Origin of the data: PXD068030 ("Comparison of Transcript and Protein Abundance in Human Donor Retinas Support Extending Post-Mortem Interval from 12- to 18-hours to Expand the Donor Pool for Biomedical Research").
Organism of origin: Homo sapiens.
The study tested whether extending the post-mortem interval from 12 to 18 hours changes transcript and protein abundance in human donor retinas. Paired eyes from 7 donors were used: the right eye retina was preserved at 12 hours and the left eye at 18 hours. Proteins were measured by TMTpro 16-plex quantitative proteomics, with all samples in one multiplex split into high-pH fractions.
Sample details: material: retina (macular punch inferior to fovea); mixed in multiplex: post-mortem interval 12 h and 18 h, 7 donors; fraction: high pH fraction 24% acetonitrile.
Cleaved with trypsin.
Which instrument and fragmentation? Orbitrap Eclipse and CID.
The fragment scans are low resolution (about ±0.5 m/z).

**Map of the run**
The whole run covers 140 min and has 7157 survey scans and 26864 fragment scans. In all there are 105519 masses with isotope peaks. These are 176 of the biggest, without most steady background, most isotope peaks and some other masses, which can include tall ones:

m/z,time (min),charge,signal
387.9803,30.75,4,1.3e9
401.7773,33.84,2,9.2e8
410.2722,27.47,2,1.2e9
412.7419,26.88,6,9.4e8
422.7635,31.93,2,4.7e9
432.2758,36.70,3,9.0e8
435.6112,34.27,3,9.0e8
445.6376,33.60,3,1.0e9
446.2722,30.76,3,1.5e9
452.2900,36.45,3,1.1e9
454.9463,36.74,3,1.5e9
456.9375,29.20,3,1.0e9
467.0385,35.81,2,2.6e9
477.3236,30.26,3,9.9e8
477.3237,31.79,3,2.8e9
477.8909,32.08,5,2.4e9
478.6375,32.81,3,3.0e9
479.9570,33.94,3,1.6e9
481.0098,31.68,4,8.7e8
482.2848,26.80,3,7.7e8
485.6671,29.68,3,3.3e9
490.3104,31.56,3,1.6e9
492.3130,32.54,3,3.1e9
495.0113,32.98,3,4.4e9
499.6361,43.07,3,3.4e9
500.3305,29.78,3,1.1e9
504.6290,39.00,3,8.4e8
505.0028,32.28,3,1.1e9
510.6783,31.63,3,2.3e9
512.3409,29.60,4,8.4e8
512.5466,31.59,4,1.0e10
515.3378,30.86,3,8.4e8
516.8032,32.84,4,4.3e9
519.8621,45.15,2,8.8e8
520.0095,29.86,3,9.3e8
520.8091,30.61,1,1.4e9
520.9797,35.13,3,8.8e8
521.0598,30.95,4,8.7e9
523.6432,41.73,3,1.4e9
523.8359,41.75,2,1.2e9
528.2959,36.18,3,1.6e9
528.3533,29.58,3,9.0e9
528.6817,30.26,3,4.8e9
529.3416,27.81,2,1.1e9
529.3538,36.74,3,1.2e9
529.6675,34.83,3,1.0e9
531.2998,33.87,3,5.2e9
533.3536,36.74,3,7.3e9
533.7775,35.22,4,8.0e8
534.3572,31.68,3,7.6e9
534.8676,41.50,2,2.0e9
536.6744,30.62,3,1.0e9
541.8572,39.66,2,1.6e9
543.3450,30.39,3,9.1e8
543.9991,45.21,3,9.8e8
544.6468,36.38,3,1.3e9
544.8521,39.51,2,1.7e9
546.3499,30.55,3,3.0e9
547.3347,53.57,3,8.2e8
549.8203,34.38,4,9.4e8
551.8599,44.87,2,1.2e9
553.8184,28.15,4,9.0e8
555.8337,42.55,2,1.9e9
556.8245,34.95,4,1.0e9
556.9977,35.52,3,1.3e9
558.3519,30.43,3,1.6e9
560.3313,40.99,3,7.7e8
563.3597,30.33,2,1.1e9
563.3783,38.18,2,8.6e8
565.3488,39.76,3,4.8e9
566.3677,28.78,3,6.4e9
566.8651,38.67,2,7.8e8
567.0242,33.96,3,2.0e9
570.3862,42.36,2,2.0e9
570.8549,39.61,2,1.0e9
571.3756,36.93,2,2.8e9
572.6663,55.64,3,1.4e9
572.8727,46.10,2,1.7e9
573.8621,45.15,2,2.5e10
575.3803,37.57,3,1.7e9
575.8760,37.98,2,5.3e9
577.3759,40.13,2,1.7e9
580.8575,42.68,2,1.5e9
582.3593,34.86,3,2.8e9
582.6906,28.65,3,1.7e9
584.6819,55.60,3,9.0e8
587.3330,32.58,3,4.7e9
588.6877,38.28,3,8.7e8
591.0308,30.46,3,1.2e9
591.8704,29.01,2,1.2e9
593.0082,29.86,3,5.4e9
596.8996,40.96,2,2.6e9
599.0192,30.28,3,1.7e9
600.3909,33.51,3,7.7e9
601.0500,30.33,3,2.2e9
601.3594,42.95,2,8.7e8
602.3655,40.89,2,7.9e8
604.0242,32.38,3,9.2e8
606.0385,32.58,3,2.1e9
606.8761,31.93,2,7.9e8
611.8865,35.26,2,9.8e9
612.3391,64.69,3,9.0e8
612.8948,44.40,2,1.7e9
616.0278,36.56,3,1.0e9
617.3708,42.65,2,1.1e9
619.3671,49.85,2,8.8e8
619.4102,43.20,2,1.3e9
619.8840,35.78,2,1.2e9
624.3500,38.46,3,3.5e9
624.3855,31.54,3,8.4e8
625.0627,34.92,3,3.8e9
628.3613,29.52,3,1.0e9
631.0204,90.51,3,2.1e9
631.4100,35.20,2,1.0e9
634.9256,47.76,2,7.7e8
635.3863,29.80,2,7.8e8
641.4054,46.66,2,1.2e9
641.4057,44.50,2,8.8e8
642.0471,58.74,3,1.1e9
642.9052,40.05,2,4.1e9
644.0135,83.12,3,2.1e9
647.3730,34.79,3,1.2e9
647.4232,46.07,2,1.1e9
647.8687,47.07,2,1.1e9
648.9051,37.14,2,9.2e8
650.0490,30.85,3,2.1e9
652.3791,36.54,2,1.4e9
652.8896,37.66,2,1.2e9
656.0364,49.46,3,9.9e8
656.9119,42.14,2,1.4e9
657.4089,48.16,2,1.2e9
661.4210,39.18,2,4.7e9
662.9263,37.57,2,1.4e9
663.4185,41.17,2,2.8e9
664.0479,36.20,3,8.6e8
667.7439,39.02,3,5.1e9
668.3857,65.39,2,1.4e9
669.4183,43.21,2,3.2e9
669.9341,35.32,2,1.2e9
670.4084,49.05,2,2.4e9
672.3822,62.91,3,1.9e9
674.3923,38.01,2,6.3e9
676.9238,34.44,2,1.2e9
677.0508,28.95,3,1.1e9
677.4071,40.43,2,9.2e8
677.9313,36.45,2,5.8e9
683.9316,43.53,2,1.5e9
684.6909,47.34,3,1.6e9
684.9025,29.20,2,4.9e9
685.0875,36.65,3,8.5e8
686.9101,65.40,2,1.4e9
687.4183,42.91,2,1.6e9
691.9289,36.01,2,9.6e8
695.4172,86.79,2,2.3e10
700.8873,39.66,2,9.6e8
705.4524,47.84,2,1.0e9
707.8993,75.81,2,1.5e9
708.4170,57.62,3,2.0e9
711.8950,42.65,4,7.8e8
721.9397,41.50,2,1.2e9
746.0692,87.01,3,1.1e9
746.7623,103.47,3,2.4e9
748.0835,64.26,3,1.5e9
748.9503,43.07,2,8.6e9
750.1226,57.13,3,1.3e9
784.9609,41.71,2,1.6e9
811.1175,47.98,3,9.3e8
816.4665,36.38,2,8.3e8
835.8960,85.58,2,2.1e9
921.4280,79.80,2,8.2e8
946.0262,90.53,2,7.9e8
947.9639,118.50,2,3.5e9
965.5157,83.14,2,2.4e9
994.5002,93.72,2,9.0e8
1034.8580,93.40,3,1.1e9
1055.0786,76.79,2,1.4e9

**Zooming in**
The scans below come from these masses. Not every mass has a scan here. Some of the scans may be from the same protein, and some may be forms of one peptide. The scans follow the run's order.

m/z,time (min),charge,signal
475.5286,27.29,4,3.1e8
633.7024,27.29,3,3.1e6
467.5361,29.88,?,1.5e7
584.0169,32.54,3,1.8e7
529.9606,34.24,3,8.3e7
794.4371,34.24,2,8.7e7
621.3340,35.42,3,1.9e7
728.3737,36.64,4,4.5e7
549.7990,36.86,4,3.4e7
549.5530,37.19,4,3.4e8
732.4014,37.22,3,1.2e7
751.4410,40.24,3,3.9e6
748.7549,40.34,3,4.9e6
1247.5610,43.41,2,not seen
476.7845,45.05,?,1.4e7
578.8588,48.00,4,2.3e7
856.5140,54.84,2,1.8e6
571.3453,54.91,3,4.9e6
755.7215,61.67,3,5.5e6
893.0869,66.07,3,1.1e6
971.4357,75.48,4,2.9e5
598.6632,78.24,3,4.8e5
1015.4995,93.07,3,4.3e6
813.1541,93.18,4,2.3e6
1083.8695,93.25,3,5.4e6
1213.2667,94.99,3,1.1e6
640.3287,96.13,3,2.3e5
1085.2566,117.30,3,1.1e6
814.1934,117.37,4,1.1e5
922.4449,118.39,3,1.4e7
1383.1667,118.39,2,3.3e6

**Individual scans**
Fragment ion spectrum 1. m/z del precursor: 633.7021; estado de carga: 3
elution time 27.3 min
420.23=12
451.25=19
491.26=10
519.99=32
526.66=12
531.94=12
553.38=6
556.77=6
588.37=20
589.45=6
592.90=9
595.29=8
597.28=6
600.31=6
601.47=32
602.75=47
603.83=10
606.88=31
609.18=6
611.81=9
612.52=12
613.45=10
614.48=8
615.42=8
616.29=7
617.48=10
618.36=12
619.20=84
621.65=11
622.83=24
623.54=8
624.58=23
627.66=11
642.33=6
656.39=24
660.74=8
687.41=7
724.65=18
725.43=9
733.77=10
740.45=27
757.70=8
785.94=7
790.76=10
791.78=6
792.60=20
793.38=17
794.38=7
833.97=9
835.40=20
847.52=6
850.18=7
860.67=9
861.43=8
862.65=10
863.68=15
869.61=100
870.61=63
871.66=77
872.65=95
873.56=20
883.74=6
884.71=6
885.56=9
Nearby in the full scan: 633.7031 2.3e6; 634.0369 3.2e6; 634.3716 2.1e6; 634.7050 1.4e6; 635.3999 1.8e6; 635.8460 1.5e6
Marked peaks: y1 at 451.25; y2 at 588.37; y3 at 687.41; y4 at 847.52; y7^2 at 740.45; b1 at 420.23; b3^2 at 491.26; b5^2 at 606.88; b6^2 at 656.39; y2 13C at 589.45
Peptide matches:
- [+304.2071]-DK[+304.2071]EAC[+57.0215]VHK[+304.2071] (probable)
From: Serotransferrin (TF, P02787)

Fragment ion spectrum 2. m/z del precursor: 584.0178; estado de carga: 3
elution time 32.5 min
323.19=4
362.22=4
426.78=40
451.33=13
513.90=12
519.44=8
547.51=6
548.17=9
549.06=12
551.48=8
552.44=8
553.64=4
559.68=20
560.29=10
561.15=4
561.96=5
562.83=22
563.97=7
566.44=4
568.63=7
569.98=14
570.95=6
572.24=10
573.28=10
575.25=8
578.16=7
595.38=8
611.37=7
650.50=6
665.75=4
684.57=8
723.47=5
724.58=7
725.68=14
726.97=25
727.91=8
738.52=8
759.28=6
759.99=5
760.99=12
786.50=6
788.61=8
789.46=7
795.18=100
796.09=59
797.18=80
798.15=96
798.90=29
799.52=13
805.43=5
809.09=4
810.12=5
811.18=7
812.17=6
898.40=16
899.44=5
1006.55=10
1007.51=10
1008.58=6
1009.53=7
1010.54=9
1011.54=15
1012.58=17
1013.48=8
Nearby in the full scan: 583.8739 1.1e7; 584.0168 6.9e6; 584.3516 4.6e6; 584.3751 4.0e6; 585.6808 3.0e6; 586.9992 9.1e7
Marked peaks: y1 at 451.33; y2 at 611.37; y3 at 724.58; y5 at 898.40; b2^2 at 426.78; b4^2 at 513.90; b6^2 at 650.50; y5 13C at 899.44
Peptide matches:
- [+304.2071]-K[+304.2071]DSSLC[+57.0215]K[+304.2071] (probable)
From: Serotransferrin (TF, P02787)

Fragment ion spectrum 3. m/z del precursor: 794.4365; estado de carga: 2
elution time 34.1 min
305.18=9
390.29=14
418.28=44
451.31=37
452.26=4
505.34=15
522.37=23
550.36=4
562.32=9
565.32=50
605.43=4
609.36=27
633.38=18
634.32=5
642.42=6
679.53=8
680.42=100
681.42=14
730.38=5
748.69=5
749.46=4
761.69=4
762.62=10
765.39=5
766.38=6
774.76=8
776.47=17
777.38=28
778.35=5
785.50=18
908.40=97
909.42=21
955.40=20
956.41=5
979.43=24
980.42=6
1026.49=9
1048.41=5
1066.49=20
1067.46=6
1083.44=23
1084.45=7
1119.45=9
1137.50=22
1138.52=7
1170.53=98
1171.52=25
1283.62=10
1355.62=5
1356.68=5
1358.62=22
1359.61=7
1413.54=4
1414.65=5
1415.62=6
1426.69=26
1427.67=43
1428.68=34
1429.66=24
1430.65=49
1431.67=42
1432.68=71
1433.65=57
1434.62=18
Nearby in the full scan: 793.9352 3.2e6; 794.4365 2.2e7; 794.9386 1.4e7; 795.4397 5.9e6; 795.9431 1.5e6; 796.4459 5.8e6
Marked peaks: y1 at 451.31; y2 at 522.37; y3 at 609.36; y4 at 680.42; y6 at 955.40; y7 at 1026.49; y8 at 1083.44; y9 at 1170.53; b1 at 418.28; b2 at 505.34; b3 at 562.32; b4 at 633.38; b6 at 908.40; b7 at 979.43; b8 at 1066.49; b9 at 1137.50; y5-18 at 777.38; b8-18 at 1048.41; b9-18 at 1119.45; a1 at 390.29; a4 at 605.43; a5 at 765.39; p-18^2 at 785.50; y1 13C at 452.26; b4 13C at 634.32; y4 13C at 681.42; b6 13C at 909.42; y6 13C at 956.41; b7 13C at 980.42; b8 13C at 1067.46; y8 13C at 1084.45; b9 13C at 1138.52; y9 13C at 1171.52
Peptide matches:
- [+304.2071]-ISGAC[+57.0215]DASAK[+304.2071] (confident)
From: Guanine nucleotide-binding protein G(I)/G(S)/G(T) subunit beta-3 (GNB3, P16520)

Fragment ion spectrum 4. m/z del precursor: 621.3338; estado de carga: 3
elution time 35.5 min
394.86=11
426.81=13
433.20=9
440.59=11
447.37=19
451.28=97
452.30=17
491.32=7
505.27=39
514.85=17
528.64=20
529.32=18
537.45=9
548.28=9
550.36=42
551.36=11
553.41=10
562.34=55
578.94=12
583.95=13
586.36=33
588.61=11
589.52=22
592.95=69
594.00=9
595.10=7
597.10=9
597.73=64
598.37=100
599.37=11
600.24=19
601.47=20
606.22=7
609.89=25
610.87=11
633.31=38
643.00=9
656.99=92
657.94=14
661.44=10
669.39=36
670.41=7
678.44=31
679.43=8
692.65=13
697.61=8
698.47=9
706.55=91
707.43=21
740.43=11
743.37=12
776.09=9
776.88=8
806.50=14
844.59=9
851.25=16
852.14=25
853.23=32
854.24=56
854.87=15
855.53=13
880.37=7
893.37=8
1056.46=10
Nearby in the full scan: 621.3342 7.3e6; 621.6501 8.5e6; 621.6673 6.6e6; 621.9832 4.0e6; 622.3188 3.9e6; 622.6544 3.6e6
Marked peaks: y1 at 451.28; y2 at 550.36; y3 at 678.44; y4 at 806.50; b2 at 529.32; b3 at 586.36; b5 at 893.37; b5^2 at 447.37; b6 at 1056.46; b6^2 at 528.64; b7^2 at 592.95; b8^2 at 656.99; b9^2 at 706.55; y3-17 at 661.44; b7-18^2 at 583.95; y1 13C at 452.30; y2 13C at 551.36; y3 13C at 679.43
Peptide matches:
- [+304.2071]-SHGC[+57.0215]FYQQVK[+304.2071] (confident)
From: Alpha-2-macroglobulin (A2M, P01023)

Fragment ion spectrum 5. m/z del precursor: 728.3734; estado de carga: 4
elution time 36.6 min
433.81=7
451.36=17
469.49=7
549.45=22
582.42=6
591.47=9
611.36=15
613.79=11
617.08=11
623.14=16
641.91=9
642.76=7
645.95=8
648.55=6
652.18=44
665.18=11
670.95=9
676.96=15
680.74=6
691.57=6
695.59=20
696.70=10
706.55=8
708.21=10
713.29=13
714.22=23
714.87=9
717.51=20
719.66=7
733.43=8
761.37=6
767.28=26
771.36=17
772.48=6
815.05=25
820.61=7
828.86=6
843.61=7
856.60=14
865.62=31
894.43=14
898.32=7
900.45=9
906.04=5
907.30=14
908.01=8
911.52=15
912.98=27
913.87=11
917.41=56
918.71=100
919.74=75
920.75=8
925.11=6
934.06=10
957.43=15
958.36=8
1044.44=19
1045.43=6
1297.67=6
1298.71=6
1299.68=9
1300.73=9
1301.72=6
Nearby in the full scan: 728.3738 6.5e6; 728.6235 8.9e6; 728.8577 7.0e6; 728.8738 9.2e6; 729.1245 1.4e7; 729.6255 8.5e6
Marked peaks: y1 at 451.36; y2 at 611.36; y3 at 771.36; y4 at 900.45; y5 at 957.43; y6 at 1044.44; y7^2 at 591.47; y8^2 at 641.91; y13^2 at 907.30; b2^2 at 433.81; b3^2 at 469.49; b4^2 at 549.45; b6^2 at 648.55; b8^2 at 733.43; b9^2 at 815.05; b10^2 at 865.62; b11^2 at 934.06; b12^3 at 652.18; b10-18^2 at 856.60; b11-18^2 at 925.11; b14^3 or y9-18^2 at 714.22; y3 13C at 772.48; y5 13C at 958.36; y6 13C at 1045.43
Peptide matches:
- [+304.2071]-K[+304.2071]EAC[+57.0215]PTGLYTHSGEC[+57.0215]C[+57.0215]K[+304.2071] (confident)
From: Tumor necrosis factor receptor superfamily member 16 (NGFR, P08138)

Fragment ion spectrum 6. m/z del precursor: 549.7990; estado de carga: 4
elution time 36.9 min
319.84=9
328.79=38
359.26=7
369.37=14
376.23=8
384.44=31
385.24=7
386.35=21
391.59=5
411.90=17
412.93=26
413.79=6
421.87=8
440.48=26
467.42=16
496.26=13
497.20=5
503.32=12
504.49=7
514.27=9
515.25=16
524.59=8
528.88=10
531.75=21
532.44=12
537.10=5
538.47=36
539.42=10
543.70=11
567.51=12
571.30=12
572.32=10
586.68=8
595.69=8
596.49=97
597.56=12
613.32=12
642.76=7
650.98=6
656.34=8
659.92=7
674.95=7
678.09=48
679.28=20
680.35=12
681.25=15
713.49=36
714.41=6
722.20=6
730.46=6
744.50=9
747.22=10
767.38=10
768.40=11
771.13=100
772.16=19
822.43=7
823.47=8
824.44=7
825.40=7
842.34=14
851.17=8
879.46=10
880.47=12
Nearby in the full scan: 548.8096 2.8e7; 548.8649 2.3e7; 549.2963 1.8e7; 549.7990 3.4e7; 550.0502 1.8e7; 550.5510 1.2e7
Marked peaks: y3 at 359.26; y4 at 496.26; y5 at 656.34; y5^2 at 328.79; y6^2 at 386.35; y7 at 842.34; y8^2 at 503.32; y12^2 at 730.46; b1^2 at 369.37; b3^2 at 467.42; b5^2 at 596.49; b6^2 at 678.09; b7^2 at 713.49; b9^2 at 851.17; y7^2 or y10^3 at 421.87; b8^2 or y6 at 771.13; y4 13C at 497.20
Peptide matches:
- [+304.2071]-K[+304.2071]PVEEYAN[+0.9840]C[+57.0215]HLAR (confident)
From: Serotransferrin (TF, P02787)

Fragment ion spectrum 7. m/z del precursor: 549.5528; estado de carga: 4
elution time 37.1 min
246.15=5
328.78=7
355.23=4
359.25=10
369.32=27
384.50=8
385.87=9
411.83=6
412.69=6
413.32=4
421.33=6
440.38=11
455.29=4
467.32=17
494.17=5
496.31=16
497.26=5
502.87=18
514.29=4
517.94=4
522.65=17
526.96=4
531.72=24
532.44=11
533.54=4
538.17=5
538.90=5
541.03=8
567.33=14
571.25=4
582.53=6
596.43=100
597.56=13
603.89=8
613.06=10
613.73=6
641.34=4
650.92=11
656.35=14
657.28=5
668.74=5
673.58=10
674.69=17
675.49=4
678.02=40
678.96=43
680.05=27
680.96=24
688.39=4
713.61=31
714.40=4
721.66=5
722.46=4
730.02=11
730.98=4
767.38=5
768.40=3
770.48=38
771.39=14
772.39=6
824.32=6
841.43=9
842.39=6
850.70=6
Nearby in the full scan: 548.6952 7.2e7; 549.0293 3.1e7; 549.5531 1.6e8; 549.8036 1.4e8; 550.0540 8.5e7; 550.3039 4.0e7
Against scan 6, the neutral mass is about 0.98 Da lighter. The peaks in common include that scan's b6^2, b7^2, y3, y4, y5, y6^2, y8^2 and y12^2.
Marked peaks: y2 at 246.15; y3 at 359.25; y4 at 496.31; y5 at 656.35; y6^2 at 385.87; y7 at 841.43; y7^2 at 421.33; y8^2 at 502.87; y9^2 at 567.33; y12^2 at 730.02; b1^2 at 369.32; b3^2 at 467.32; b5^2 at 596.43; b6^2 at 678.02; b7^2 at 713.61; b11^3 at 650.92; b12^3 at 674.69; y6 or b8^2 at 770.48; y4 13C at 497.26; y5 13C at 657.28; y7 13C at 842.39
Peptide matches:
- [+304.2071]-K[+304.2071]PVEEYANC[+57.0215]HLAR (confident)
From: Serotransferrin (TF, P02787)

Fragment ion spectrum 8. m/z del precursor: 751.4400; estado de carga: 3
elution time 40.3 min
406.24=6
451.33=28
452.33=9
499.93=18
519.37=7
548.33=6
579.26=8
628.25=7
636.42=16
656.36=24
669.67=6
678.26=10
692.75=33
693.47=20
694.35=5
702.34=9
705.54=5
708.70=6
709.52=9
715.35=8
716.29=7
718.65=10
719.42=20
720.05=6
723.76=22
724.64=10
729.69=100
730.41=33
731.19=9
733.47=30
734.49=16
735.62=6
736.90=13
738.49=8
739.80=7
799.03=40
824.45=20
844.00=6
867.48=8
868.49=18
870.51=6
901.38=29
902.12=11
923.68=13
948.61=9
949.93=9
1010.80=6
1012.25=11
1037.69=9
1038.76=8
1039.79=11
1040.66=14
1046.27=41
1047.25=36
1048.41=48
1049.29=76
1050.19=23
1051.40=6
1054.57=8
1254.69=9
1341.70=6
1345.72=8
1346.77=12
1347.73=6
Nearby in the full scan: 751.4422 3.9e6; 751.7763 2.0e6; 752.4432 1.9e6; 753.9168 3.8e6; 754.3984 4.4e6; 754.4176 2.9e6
Marked peaks: y1 at 451.33; y3^2 at 499.93; y6^2 at 636.42; y7^2 at 692.75; y9^2 at 799.03; y10^2 at 867.48; b1 at 406.24; b2 at 519.37; b3 at 656.36; b5 at 868.49; b9 at 1254.69; b10^2 at 844.00; b11^2 at 901.38; y2-18 at 548.33; y1 13C at 452.33
Peptide matches:
- [+304.2071]-TLHPDLGTDK[+304.2071]DK[+304.2071] (confident)
From: L-lactate dehydrogenase A chain (LDHA, P00338)

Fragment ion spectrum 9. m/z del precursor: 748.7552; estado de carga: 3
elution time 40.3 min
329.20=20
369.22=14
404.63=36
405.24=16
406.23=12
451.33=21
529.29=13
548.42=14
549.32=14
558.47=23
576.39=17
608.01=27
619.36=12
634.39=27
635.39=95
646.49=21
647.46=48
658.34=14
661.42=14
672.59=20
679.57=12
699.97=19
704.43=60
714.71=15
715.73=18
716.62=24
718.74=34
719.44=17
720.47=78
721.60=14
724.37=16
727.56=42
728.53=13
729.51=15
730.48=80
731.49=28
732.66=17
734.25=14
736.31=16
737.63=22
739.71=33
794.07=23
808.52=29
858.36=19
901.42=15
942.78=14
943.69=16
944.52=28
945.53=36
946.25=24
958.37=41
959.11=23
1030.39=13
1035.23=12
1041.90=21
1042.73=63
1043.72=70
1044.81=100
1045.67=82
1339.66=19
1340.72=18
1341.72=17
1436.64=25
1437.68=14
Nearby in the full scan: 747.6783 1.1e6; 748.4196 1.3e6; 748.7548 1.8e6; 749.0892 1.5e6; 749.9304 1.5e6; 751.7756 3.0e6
Marked peaks: y3 at 329.20; y5 at 529.29; y6 at 658.34; y8 at 901.42; y8^2 at 451.33; y9 at 1030.39; y12 at 1339.66; y13 at 1436.64; y13^2 at 718.74; b1 at 737.63; b1^2 at 369.22; b2 at 808.52; b2^2 at 404.63; b5^2 at 558.47; b6^2 at 608.01; b7^2 at 672.59; b8^2 at 729.51; b9^2 at 794.07; b10^2 at 858.36; b12^2 at 958.37; b8-18^2 at 720.47; y12 13C at 1340.72; y13 13C at 1437.68
Peptide matches:
- [+304.2071]-K[+304.2071]APPLVENEEAEPGR (confident)
From: PDZ domain-containing protein GIPC1 (GIPC1, O14908)

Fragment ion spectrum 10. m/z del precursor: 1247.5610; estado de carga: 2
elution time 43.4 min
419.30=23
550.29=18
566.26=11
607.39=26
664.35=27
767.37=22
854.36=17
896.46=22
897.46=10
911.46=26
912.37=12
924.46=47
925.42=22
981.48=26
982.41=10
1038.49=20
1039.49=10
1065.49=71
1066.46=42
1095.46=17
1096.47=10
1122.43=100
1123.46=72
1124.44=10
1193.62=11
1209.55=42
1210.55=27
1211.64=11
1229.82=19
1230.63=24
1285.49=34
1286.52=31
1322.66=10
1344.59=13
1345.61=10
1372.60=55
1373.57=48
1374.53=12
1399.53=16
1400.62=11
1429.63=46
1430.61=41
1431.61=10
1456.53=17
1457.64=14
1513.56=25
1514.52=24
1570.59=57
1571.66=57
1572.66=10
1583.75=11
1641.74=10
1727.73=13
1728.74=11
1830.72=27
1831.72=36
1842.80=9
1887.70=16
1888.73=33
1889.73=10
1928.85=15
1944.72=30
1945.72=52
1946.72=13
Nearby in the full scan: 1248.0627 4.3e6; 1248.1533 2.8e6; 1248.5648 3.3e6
Marked peaks: y6 at 566.26; y9 at 767.37; y10 at 854.36; y11 at 911.46; y13 at 1065.49; y14 at 1122.43; y15 at 1285.49; y16 at 1399.53; y17 at 1456.53; y18 at 1513.56; y19 at 1570.59; y21 at 1830.72; y22 at 1887.70; y23 at 1944.72; b1 at 419.30; b2 at 550.29; b3 at 607.39; b4 at 664.35; b6 at 924.46; b7 at 981.48; b8 at 1038.49; b9 at 1095.46; b10 at 1209.55; b11 at 1372.60; b12 at 1429.63; b14 at 1583.75; b16 at 1727.73; b19 at 1928.85; a6 at 896.46; a11 at 1344.59; y11 13C at 912.37; b6 13C at 925.42; b7 13C at 982.41; b8 13C at 1039.49; y13 13C at 1066.46; b9 13C at 1096.47; y14 13C at 1123.46; b10 13C at 1210.55; y15 13C at 1286.52; b11 13C at 1373.57; y16 13C at 1400.62; b12 13C at 1430.61; y17 13C at 1457.64; y18 13C at 1514.52; y19 13C at 1571.66; b16 13C at 1728.74; y21 13C at 1831.72
Peptide matches:
- [+304.2071]-NMGGPYGGGNYGPGGSGGSGGYGGR (confident)
From: Heterogeneous nuclear ribonucleoproteins A2/B1 (HNRNPA2B1, P22626)

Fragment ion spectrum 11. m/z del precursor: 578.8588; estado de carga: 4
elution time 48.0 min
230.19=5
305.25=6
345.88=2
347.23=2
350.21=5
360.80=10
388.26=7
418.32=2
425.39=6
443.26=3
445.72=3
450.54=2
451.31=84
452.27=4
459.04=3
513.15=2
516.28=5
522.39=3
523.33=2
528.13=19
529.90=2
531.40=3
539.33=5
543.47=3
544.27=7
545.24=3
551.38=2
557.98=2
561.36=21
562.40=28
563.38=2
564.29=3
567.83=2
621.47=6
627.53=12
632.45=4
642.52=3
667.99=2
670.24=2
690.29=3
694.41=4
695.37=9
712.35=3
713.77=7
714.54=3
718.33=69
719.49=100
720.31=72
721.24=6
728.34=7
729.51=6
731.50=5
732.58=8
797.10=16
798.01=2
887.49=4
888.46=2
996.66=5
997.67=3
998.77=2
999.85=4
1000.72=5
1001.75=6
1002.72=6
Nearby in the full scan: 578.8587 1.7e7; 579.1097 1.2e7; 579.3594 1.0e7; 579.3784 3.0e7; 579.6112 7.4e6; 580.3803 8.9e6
Marked peaks: nothing assigned
Peptide matches: unassigned

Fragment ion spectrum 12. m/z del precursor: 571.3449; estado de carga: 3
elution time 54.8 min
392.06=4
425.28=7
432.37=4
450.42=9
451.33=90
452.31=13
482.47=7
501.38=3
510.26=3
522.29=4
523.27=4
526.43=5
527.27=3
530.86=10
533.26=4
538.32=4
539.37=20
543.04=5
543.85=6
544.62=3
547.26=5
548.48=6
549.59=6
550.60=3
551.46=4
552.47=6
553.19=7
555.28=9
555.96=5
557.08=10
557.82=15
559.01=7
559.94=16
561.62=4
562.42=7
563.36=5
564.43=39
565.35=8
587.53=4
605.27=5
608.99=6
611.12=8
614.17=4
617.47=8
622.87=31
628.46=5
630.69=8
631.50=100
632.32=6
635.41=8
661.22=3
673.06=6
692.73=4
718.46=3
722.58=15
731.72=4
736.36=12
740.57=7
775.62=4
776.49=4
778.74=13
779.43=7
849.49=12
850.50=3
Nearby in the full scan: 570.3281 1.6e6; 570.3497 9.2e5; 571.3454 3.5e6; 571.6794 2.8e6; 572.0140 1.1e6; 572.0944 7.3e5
Marked peaks: y1 at 451.33; y2 at 564.43; y3 at 635.41; b5 at 736.36; b6 at 849.49; b8^2 at 539.37; b10^2 at 631.50; b4-18 at 605.27; y1 13C at 452.31; y2 13C at 565.35; b6 13C at 850.50
Peptide matches:
- [+304.2071]-SSGSLLNNAIK[+304.2071] (confident)
From: Alpha-2-macroglobulin (A2M, P01023) (or a close relative)

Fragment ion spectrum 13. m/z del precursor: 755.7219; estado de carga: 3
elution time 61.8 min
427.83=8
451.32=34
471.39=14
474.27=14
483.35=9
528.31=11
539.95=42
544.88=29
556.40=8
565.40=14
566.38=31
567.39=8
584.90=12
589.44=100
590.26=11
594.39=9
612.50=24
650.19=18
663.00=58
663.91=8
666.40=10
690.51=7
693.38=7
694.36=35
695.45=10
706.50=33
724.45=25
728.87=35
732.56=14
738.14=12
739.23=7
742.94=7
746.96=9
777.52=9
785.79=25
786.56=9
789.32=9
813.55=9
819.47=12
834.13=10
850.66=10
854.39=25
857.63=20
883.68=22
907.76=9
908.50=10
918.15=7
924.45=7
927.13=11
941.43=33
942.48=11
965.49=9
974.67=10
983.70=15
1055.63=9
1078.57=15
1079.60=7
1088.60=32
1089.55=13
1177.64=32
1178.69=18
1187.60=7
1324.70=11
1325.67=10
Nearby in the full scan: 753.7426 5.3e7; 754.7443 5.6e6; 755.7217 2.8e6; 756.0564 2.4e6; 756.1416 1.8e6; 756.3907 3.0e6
Marked peaks: y1 at 451.32; y2 at 566.38; y3 at 694.36; y4 at 854.39; y4^2 at 427.83; y5 at 941.43; y5^2 at 471.39; y6 at 1088.60; y6^2 at 544.88; y7 at 1187.60; y7^2 at 594.39; b3 at 693.38; b6 at 908.50; b7 at 965.49; b7^2 at 483.35; b8 at 1078.57; b8^2 at 539.95; b9 at 1177.64; b9^2 at 589.44; b10 at 1324.70; b10^2 at 663.00; b11^2 at 706.50; b13^2 at 850.66; y5-17 at 924.45; b7-18^2 at 474.27; b12-18^2 at 777.52; y2 13C at 567.39; y3 13C at 695.45; y5 13C at 942.48; b8 13C at 1079.60; y6 13C at 1089.55; b9 13C at 1178.69; b10 13C at 1325.67
Peptide matches:
- [+304.2071]-VC[+57.0215]EAGSGLVFSC[+57.0215]QDK[+304.2071] (confident)
From: Tumor necrosis factor receptor superfamily member 16 (NGFR, P08138)

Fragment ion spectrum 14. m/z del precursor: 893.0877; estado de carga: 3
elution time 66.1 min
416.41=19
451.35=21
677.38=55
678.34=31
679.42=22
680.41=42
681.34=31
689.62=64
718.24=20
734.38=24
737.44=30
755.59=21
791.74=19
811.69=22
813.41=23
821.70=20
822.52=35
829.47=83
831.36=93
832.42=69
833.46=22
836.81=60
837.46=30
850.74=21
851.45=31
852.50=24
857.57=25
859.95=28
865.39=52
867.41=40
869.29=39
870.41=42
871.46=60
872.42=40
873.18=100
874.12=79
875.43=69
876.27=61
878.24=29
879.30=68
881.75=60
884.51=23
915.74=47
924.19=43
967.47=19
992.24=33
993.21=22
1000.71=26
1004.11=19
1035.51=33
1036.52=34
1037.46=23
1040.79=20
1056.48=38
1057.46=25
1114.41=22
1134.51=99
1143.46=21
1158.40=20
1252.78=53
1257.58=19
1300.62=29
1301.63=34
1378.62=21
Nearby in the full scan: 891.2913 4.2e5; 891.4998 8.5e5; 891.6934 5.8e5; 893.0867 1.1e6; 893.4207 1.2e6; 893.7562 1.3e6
Marked peaks: y6 at 677.38; y7 at 734.38; y8 at 831.36; y8^2 at 416.41; y10 at 1035.51; y15^2 at 689.62; y17^2 at 811.69; y18^2 at 869.29; y24^2 at 1158.40; b4 at 680.41; b5 at 737.44; b6 at 884.51; b8 at 1056.48; b9 at 1143.46; b10 at 1300.62; b15^2 at 821.70; b17^2 at 924.19; y18-18^2 at 859.95; y6 13C at 678.34; b8 13C at 1057.46
Peptide matches:
- [+304.2071]-GGNFGFGDSR[+0.9840]GGGGNFGPGPGSNFR (likely)
- [+304.2071]-GGNFGFGDSRGGGGN[+0.9840]FGPGPGSNFR (unlikely)
From: Heterogeneous nuclear ribonucleoproteins A2/B1 (HNRNPA2B1, P22626)

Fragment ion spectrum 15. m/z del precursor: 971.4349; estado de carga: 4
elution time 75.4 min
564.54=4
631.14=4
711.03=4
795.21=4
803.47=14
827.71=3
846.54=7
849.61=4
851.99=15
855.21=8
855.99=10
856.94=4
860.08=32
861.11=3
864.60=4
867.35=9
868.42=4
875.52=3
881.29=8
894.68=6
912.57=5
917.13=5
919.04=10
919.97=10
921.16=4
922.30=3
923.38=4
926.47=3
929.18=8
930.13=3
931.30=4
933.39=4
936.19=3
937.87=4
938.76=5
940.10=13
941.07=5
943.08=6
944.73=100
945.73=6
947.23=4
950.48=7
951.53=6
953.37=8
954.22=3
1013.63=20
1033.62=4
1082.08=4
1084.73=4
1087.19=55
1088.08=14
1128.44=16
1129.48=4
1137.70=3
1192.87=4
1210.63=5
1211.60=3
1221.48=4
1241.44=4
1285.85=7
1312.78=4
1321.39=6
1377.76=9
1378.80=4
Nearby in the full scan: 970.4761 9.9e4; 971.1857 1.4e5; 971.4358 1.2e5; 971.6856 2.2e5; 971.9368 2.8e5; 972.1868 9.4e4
Marked peaks: y8 at 867.35; y10 at 1128.44; y11 at 1241.44; b12^2 at 803.47; b13^2 at 860.08; b14^2 at 940.10; b15^2 at 1013.63; b16^2 at 1087.19; b22^2 at 1377.76; y17-18^2 at 919.97; y8 13C at 868.42; y10 13C at 1129.48
Peptide matches:
- [+304.2071]-QTFTGHESDINAIC[+57.0215]FFPNGEAIC[+57.0215]TGSDDASC[+57.0215]R isolated at M+1 (probable)
From: Guanine nucleotide-binding protein G(I)/G(S)/G(T) subunit beta-3 (GNB3, P16520)

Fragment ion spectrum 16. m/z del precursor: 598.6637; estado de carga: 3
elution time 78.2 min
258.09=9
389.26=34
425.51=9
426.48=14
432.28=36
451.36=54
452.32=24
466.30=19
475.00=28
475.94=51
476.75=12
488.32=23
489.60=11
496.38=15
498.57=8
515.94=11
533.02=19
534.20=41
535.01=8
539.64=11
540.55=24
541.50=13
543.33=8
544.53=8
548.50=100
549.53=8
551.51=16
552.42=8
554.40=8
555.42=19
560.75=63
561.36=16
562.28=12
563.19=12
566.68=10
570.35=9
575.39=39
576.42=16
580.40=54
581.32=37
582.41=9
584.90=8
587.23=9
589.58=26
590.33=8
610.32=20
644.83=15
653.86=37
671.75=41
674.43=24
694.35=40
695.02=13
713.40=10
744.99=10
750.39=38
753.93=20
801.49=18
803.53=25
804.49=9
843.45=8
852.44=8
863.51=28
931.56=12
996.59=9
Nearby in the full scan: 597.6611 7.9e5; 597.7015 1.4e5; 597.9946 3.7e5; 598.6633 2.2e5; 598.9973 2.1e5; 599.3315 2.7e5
Marked peaks: y3 at 389.26; y4 at 488.32; y5 at 575.39; y6 at 674.43; y7 at 803.53; y8 at 931.56; y8^2 at 466.30; b4 at 750.39; b5 at 863.51; b6^2 at 496.38; b7^2 at 560.75; b8^2 at 610.32; b9^2 at 653.86; b11^2 at 753.93; b10-18^2 at 694.35; b12-18^2 at 801.49; y5 13C at 576.42; y7 13C at 804.49
Peptide matches:
- [+304.2071]-GC[+57.0215]DLLQEVSVTIR (probable)
From: Dual E2 ubiquitin-conjugating enzyme/E3 ubiquitin-protein ligase BIRC6 (BIRC6, Q9NR09)

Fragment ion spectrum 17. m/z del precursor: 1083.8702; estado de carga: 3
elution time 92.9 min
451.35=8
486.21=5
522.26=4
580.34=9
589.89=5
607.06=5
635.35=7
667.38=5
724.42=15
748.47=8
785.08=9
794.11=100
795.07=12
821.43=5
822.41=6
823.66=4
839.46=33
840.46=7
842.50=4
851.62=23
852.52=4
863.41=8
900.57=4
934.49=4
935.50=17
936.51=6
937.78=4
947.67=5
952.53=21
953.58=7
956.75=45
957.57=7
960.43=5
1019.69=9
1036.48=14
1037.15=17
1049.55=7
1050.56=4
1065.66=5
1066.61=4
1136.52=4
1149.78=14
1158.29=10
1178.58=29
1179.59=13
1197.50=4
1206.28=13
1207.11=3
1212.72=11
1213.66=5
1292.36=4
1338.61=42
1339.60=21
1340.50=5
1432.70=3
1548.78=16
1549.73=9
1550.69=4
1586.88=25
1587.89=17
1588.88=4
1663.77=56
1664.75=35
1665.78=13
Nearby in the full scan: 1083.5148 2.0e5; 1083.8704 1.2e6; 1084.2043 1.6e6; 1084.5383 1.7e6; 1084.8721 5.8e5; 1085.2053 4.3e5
Marked peaks: y1 at 451.35; y2 at 580.34; y3 at 667.38; y4 at 724.42; y5 at 839.46; y6 at 952.53; y7 at 1065.66; y8 at 1212.72; y8^2 at 607.06; y10 at 1432.70; y12 at 1586.88; y12^2 at 794.11; y13^2 at 851.62; y15^2 at 956.75; y16^2 at 1036.48; y18^2 at 1158.29; b5 at 935.50; b6 at 1049.55; b7 at 1178.58; b8 at 1338.61; b10 at 1548.78; b11 at 1663.77; b15^2 at 1019.69; b17^2 at 1149.78; b18^2 at 1206.28; b20^2 at 1292.36; y5-18 at 821.43; y6-18 at 934.49; y12-18^2 at 785.08; y13-18^2 at 842.50; y15-18^2 at 947.67; b13-18^2 at 900.57; y5 13C at 840.46; b5 13C at 936.51; y6 13C at 953.58; b6 13C at 1050.56; y7 13C at 1066.61; b7 13C at 1179.59; y8 13C at 1213.66; b8 13C at 1339.60; b10 13C at 1549.73; y12 13C at 1587.89; b11 13C at 1664.75
Peptide matches:
- [+304.2071]-DLC[+57.0215]ELNEC[+57.0215]PLDPGGYFIIN[+0.9840]GSEK[+304.2071] (confident)
From: DNA-directed RNA polymerase II subunit RPB2 (POLR2B, P30876)

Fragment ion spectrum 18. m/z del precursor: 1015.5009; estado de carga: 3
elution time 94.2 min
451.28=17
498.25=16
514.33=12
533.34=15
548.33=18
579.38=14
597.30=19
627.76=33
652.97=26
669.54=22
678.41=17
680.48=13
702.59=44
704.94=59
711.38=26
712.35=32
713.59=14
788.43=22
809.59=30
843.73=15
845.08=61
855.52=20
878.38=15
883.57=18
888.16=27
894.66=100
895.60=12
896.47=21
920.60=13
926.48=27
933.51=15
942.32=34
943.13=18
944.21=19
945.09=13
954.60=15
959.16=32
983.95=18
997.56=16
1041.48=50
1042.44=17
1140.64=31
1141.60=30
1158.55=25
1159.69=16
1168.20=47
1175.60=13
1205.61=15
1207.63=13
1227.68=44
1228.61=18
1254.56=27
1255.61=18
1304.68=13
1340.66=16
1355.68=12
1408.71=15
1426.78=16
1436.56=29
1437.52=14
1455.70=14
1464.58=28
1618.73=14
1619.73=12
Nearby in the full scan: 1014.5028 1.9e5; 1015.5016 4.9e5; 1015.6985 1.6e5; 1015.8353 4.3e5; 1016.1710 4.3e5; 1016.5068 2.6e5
Marked peaks: y4 at 498.25; y5 at 597.30; y6 at 712.35; y8 at 926.48; y9 at 1041.48; y10 at 1140.64; y11 at 1227.68; y12 at 1340.66; y13 at 1455.70; y14 at 1618.73; b2 at 533.34; b3 at 680.48; b5 at 896.47; b8 at 1254.56; b9 at 1355.68; b10 at 1426.78; b5-18 at 878.38; b10-18 at 1408.71; b4 or y14^2 at 809.59; b14-18^2 or y17-17^2 at 944.21; y9 13C at 1042.44; y11 13C at 1228.61; b8 13C at 1255.61; y14 13C at 1619.73
Peptide matches:
- [+304.2071]-EVFESMNLTAYDLSVDTLDVHADR (confident)
From: AMP deaminase 2 (AMPD2, Q01433)

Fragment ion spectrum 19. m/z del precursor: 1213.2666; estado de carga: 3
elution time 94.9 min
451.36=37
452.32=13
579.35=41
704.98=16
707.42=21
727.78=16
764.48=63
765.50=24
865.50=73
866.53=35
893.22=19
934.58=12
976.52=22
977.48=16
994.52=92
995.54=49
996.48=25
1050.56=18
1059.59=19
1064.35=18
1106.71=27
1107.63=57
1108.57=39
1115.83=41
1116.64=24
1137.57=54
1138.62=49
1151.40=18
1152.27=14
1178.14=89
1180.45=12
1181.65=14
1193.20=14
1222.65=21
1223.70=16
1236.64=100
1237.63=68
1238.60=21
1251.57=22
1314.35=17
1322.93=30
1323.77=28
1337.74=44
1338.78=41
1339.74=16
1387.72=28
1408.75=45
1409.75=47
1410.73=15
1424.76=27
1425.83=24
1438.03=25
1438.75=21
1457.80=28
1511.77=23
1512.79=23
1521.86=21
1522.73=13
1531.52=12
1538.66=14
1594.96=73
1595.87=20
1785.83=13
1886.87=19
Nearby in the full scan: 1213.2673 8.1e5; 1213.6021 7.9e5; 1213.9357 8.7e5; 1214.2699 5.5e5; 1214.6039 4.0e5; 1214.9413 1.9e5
Marked peaks: y1 at 451.36; y2 at 579.35; y3 at 707.42; y4 at 764.48; y5 at 865.50; y6 at 994.52; y7 at 1107.63; y8 at 1222.65; y9 at 1408.75; y9^2 at 704.98; y10 at 1521.86; y16^2 at 1064.35; y18^2 at 1151.40; y20^2 at 1251.57; b7 at 1137.57; b8 at 1236.64; b9 at 1337.74; b10 at 1424.76; b11 at 1511.77; b14^2 at 893.22; b18^2 at 1115.83; b21^2 at 1322.93; b23^2 at 1438.03; y6-18 at 976.52; b15-18^2 at 934.58; b18-18^2 at 1106.71; y4 13C at 765.50; y5 13C at 866.53; y6 13C at 995.54; y7 13C at 1108.57; b7 13C at 1138.62; y8 13C at 1223.70; b8 13C at 1237.63; b9 13C at 1338.78; y9 13C at 1409.75; b10 13C at 1425.83; b11 13C at 1512.79; y10 13C at 1522.73
Peptide matches:
- [+304.2071]-FLDDN[+0.9840]NIVTSSGDTTC[+57.0215]ALWDIETGQQK[+304.2071] (possible)
- [+304.2071]-FLDDNN[+0.9840]IVTSSGDTTC[+57.0215]ALWDIETGQQK[+304.2071] (possible)
From: Guanine nucleotide-binding protein G(I)/G(S)/G(T) subunit beta-3 (GNB3, P16520)

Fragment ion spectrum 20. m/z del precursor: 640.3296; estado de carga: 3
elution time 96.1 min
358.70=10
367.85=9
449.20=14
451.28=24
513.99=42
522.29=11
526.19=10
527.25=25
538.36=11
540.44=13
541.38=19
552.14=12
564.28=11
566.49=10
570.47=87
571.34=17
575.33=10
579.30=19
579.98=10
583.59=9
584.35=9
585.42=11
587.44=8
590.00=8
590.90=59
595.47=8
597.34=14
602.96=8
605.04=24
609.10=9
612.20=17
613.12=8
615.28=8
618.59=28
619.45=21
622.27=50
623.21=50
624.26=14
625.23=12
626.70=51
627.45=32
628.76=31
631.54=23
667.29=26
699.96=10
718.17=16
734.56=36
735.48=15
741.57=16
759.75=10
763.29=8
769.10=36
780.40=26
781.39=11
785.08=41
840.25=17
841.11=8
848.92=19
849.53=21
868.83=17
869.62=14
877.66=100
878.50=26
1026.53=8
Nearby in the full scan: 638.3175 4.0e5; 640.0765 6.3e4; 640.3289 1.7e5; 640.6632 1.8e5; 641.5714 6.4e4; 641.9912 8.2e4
Marked peaks: y5 at 552.14; y6 at 667.29; y7 at 780.40; b4 at 734.56; b6 at 1026.53; b6^2 at 513.99; b7^2 at 570.47; b8^2 at 626.70; b10^2 at 741.57; b11^2 at 785.08; b12^2 at 848.92; b13^2 at 877.66; b4 13C at 735.48; y7 13C at 781.39
Peptide matches:
- [+304.2071]-SQTIYEIIDNSQGF (probable)
From: Phosphoserine aminotransferase (PSAT1, Q9Y617)

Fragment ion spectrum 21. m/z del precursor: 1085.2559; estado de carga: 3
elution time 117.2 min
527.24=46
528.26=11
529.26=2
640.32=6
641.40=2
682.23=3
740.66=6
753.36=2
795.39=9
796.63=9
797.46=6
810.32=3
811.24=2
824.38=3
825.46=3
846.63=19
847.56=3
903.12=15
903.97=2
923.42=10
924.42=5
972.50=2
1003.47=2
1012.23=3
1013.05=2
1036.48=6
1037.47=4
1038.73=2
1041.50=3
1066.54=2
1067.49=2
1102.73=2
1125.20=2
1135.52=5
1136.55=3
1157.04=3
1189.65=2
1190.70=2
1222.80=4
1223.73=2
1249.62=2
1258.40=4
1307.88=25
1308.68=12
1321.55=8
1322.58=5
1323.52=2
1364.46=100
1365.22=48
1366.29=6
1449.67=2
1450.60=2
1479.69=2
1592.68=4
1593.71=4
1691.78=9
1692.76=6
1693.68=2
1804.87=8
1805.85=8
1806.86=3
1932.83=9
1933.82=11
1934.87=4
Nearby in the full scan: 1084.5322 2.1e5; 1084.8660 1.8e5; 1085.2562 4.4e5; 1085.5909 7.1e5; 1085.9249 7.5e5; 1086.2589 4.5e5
Marked peaks: y6 at 527.24; y7 at 640.32; y9 at 810.32; y10 at 923.42; y14 at 1321.55; y15 at 1449.67; b4 at 824.38; b6 at 1066.54; b10 at 1479.69; b11 at 1592.68; b12 at 1691.78; b12^2 at 846.63; b13 at 1804.87; b13^2 at 903.12; b14 at 1932.83; b19^2 at 1222.80; b21^2 at 1307.88; b22^2 at 1364.46; b18-18^2 at 1157.04; y6 13C at 528.26; y7 13C at 641.40; y9 13C at 811.24; y10 13C at 924.42; b6 13C at 1067.49; y14 13C at 1322.58; y15 13C at 1450.60; b11 13C at 1593.71; b12 13C at 1692.76; b13 13C at 1805.85; b14 13C at 1933.82
Peptide matches:
- [+304.2071]-QEYVELGDQLLVLQPGDEIAVIPPISGG (probable)
From: Molybdopterin synthase sulfur carrier subunit (MOCS2, O96033)

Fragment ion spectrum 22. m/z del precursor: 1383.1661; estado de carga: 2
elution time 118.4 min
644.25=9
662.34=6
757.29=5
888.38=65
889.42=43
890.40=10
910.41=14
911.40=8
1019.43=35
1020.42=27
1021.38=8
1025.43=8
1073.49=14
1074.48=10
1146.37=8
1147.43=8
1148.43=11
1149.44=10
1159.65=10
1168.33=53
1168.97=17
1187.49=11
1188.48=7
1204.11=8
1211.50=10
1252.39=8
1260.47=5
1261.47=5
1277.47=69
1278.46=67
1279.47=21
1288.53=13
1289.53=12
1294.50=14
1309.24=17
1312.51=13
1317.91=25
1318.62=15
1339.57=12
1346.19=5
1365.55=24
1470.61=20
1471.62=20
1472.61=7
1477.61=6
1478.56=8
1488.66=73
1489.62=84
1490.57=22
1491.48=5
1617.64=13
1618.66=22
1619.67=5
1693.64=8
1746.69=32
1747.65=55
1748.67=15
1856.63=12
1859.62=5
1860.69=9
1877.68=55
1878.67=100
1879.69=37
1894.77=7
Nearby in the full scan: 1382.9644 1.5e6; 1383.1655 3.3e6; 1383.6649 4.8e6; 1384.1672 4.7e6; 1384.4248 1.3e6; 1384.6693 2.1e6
Marked peaks: y8 at 888.38; y9 at 1019.43; y10 at 1148.43; y11 at 1277.47; y13 at 1477.61; b3 at 662.34; b5 at 910.41; b6 at 1073.49; b7 at 1187.49; b8 at 1288.53; b10 at 1488.66; b11 at 1617.64; b12 at 1746.69; b13 at 1877.68; b10-18 at 1470.61; b13-17 at 1860.69; y6 or b3-18 at 644.25; y8 13C at 889.42; b5 13C at 911.40; y9 13C at 1020.42; b6 13C at 1074.48; y10 13C at 1149.44; b7 13C at 1188.48; y11 13C at 1278.46; b8 13C at 1289.53; b10 13C at 1489.62
Peptide matches:
- [+304.2071]-DIETFYNTTVEEMPM[+15.9949]NVADLI (confident)
From: Eukaryotic initiation factor 4A-II (EIF4A2, Q14240)

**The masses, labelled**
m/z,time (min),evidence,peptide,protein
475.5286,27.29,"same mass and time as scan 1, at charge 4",[+304.2071]-DK[+304.2071]EAC[+57.0215]VHK[+304.2071],TF
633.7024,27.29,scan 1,[+304.2071]-DK[+304.2071]EAC[+57.0215]VHK[+304.2071],TF
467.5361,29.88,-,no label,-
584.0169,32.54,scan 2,[+304.2071]-K[+304.2071]DSSLC[+57.0215]K[+304.2071],TF
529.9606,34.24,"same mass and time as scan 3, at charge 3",[+304.2071]-ISGAC[+57.0215]DASAK[+304.2071],GNB3
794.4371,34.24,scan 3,[+304.2071]-ISGAC[+57.0215]DASAK[+304.2071],GNB3
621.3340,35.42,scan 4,[+304.2071]-SHGC[+57.0215]FYQQVK[+304.2071],A2M
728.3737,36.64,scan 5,[+304.2071]-K[+304.2071]EAC[+57.0215]PTGLYTHSGEC[+57.0215]C[+57.0215]K[+304.2071],NGFR
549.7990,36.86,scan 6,[+304.2071]-K[+304.2071]PVEEYAN[+0.9840]C[+57.0215]HLAR,TF
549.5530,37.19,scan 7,[+304.2071]-K[+304.2071]PVEEYANC[+57.0215]HLAR,TF
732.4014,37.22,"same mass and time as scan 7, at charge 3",[+304.2071]-K[+304.2071]PVEEYANC[+57.0215]HLAR,TF
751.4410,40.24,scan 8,[+304.2071]-TLHPDLGTDK[+304.2071]DK[+304.2071],LDHA
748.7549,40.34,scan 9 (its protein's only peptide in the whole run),[+304.2071]-K[+304.2071]APPLVENEEAEPGR,GIPC1 (rests on one peptide)
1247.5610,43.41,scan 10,[+304.2071]-NMGGPYGGGNYGPGGSGGSGGYGGR,HNRNPA2B1
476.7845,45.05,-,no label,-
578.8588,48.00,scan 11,no label,-
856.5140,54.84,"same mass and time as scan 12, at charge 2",[+304.2071]-SSGSLLNNAIK[+304.2071],A2M (or a close relative)
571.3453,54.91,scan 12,[+304.2071]-SSGSLLNNAIK[+304.2071],A2M (or a close relative)
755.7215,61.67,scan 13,[+304.2071]-VC[+57.0215]EAGSGLVFSC[+57.0215]QDK[+304.2071],NGFR
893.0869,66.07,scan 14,[+304.2071]-GGNFGFGDSR[+0.9840]GGGGNFGPGPGSNFR (site uncertain),HNRNPA2B1
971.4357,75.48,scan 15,[+304.2071]-QTFTGHESDINAIC[+57.0215]FFPNGEAIC[+57.0215]TGSDDASC[+57.0215]R isolated at M+1,GNB3
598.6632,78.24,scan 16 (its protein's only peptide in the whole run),[+304.2071]-GC[+57.0215]DLLQEVSVTIR,BIRC6 (rests on one peptide)
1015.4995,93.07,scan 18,[+304.2071]-EVFESMNLTAYDLSVDTLDVHADR,AMPD2
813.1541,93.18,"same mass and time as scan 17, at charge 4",[+304.2071]-DLC[+57.0215]ELNEC[+57.0215]PLDPGGYFIIN[+0.9840]GSEK[+304.2071],POLR2B
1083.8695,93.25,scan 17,[+304.2071]-DLC[+57.0215]ELNEC[+57.0215]PLDPGGYFIIN[+0.9840]GSEK[+304.2071],POLR2B
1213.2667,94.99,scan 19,[+304.2071]-FLDDN[+0.9840]NIVTSSGDTTC[+57.0215]ALWDIETGQQK[+304.2071] (site uncertain),GNB3
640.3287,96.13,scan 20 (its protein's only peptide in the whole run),[+304.2071]-SQTIYEIIDNSQGF,PSAT1 (rests on one peptide)
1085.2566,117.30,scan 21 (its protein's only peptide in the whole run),[+304.2071]-QEYVELGDQLLVLQPGDEIAVIPPISGG,MOCS2 (rests on one peptide)
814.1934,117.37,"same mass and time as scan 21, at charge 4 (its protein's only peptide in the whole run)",[+304.2071]-QEYVELGDQLLVLQPGDEIAVIPPISGG,MOCS2 (rests on one peptide)
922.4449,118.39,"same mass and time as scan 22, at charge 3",[+304.2071]-DIETFYNTTVEEMPM[+15.9949]NVADLI,EIF4A2
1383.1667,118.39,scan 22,[+304.2071]-DIETFYNTTVEEMPM[+15.9949]NVADLI,EIF4A2

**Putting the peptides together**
- Scans 1, 2, 6 and 7: 3 peptides of Serotransferrin (TF, P02787). These scans cover residues 509-515, 588-600 and 611-618 of its 698 residues.
- Scans 3, 15 and 19: 3 peptides of Guanine nucleotide-binding protein G(I)/G(S)/G(T) subunit beta-3 (GNB3, P16520). These scans cover residues 151-177, 200-209 and 220-251 of its 340 residues.
- Scans 4 and 12: 2 peptides of Alpha-2-macroglobulin (A2M, P01023). These scans cover residues 296-305 and 1082-1092 of its 1474 residues. 1 of the peptides could also come from a close relative.
- Scans 5 and 13: 2 peptides of Tumor necrosis factor receptor superfamily member 16 (NGFR, P08138). These scans cover residues 29-45 and 127-141 of its 427 residues.
- Scans 10 and 14: 2 peptides of Heterogeneous nuclear ribonucleoproteins A2/B1 (HNRNPA2B1, P22626). These scans cover residues 204-228 and 326-350 of its 353 residues.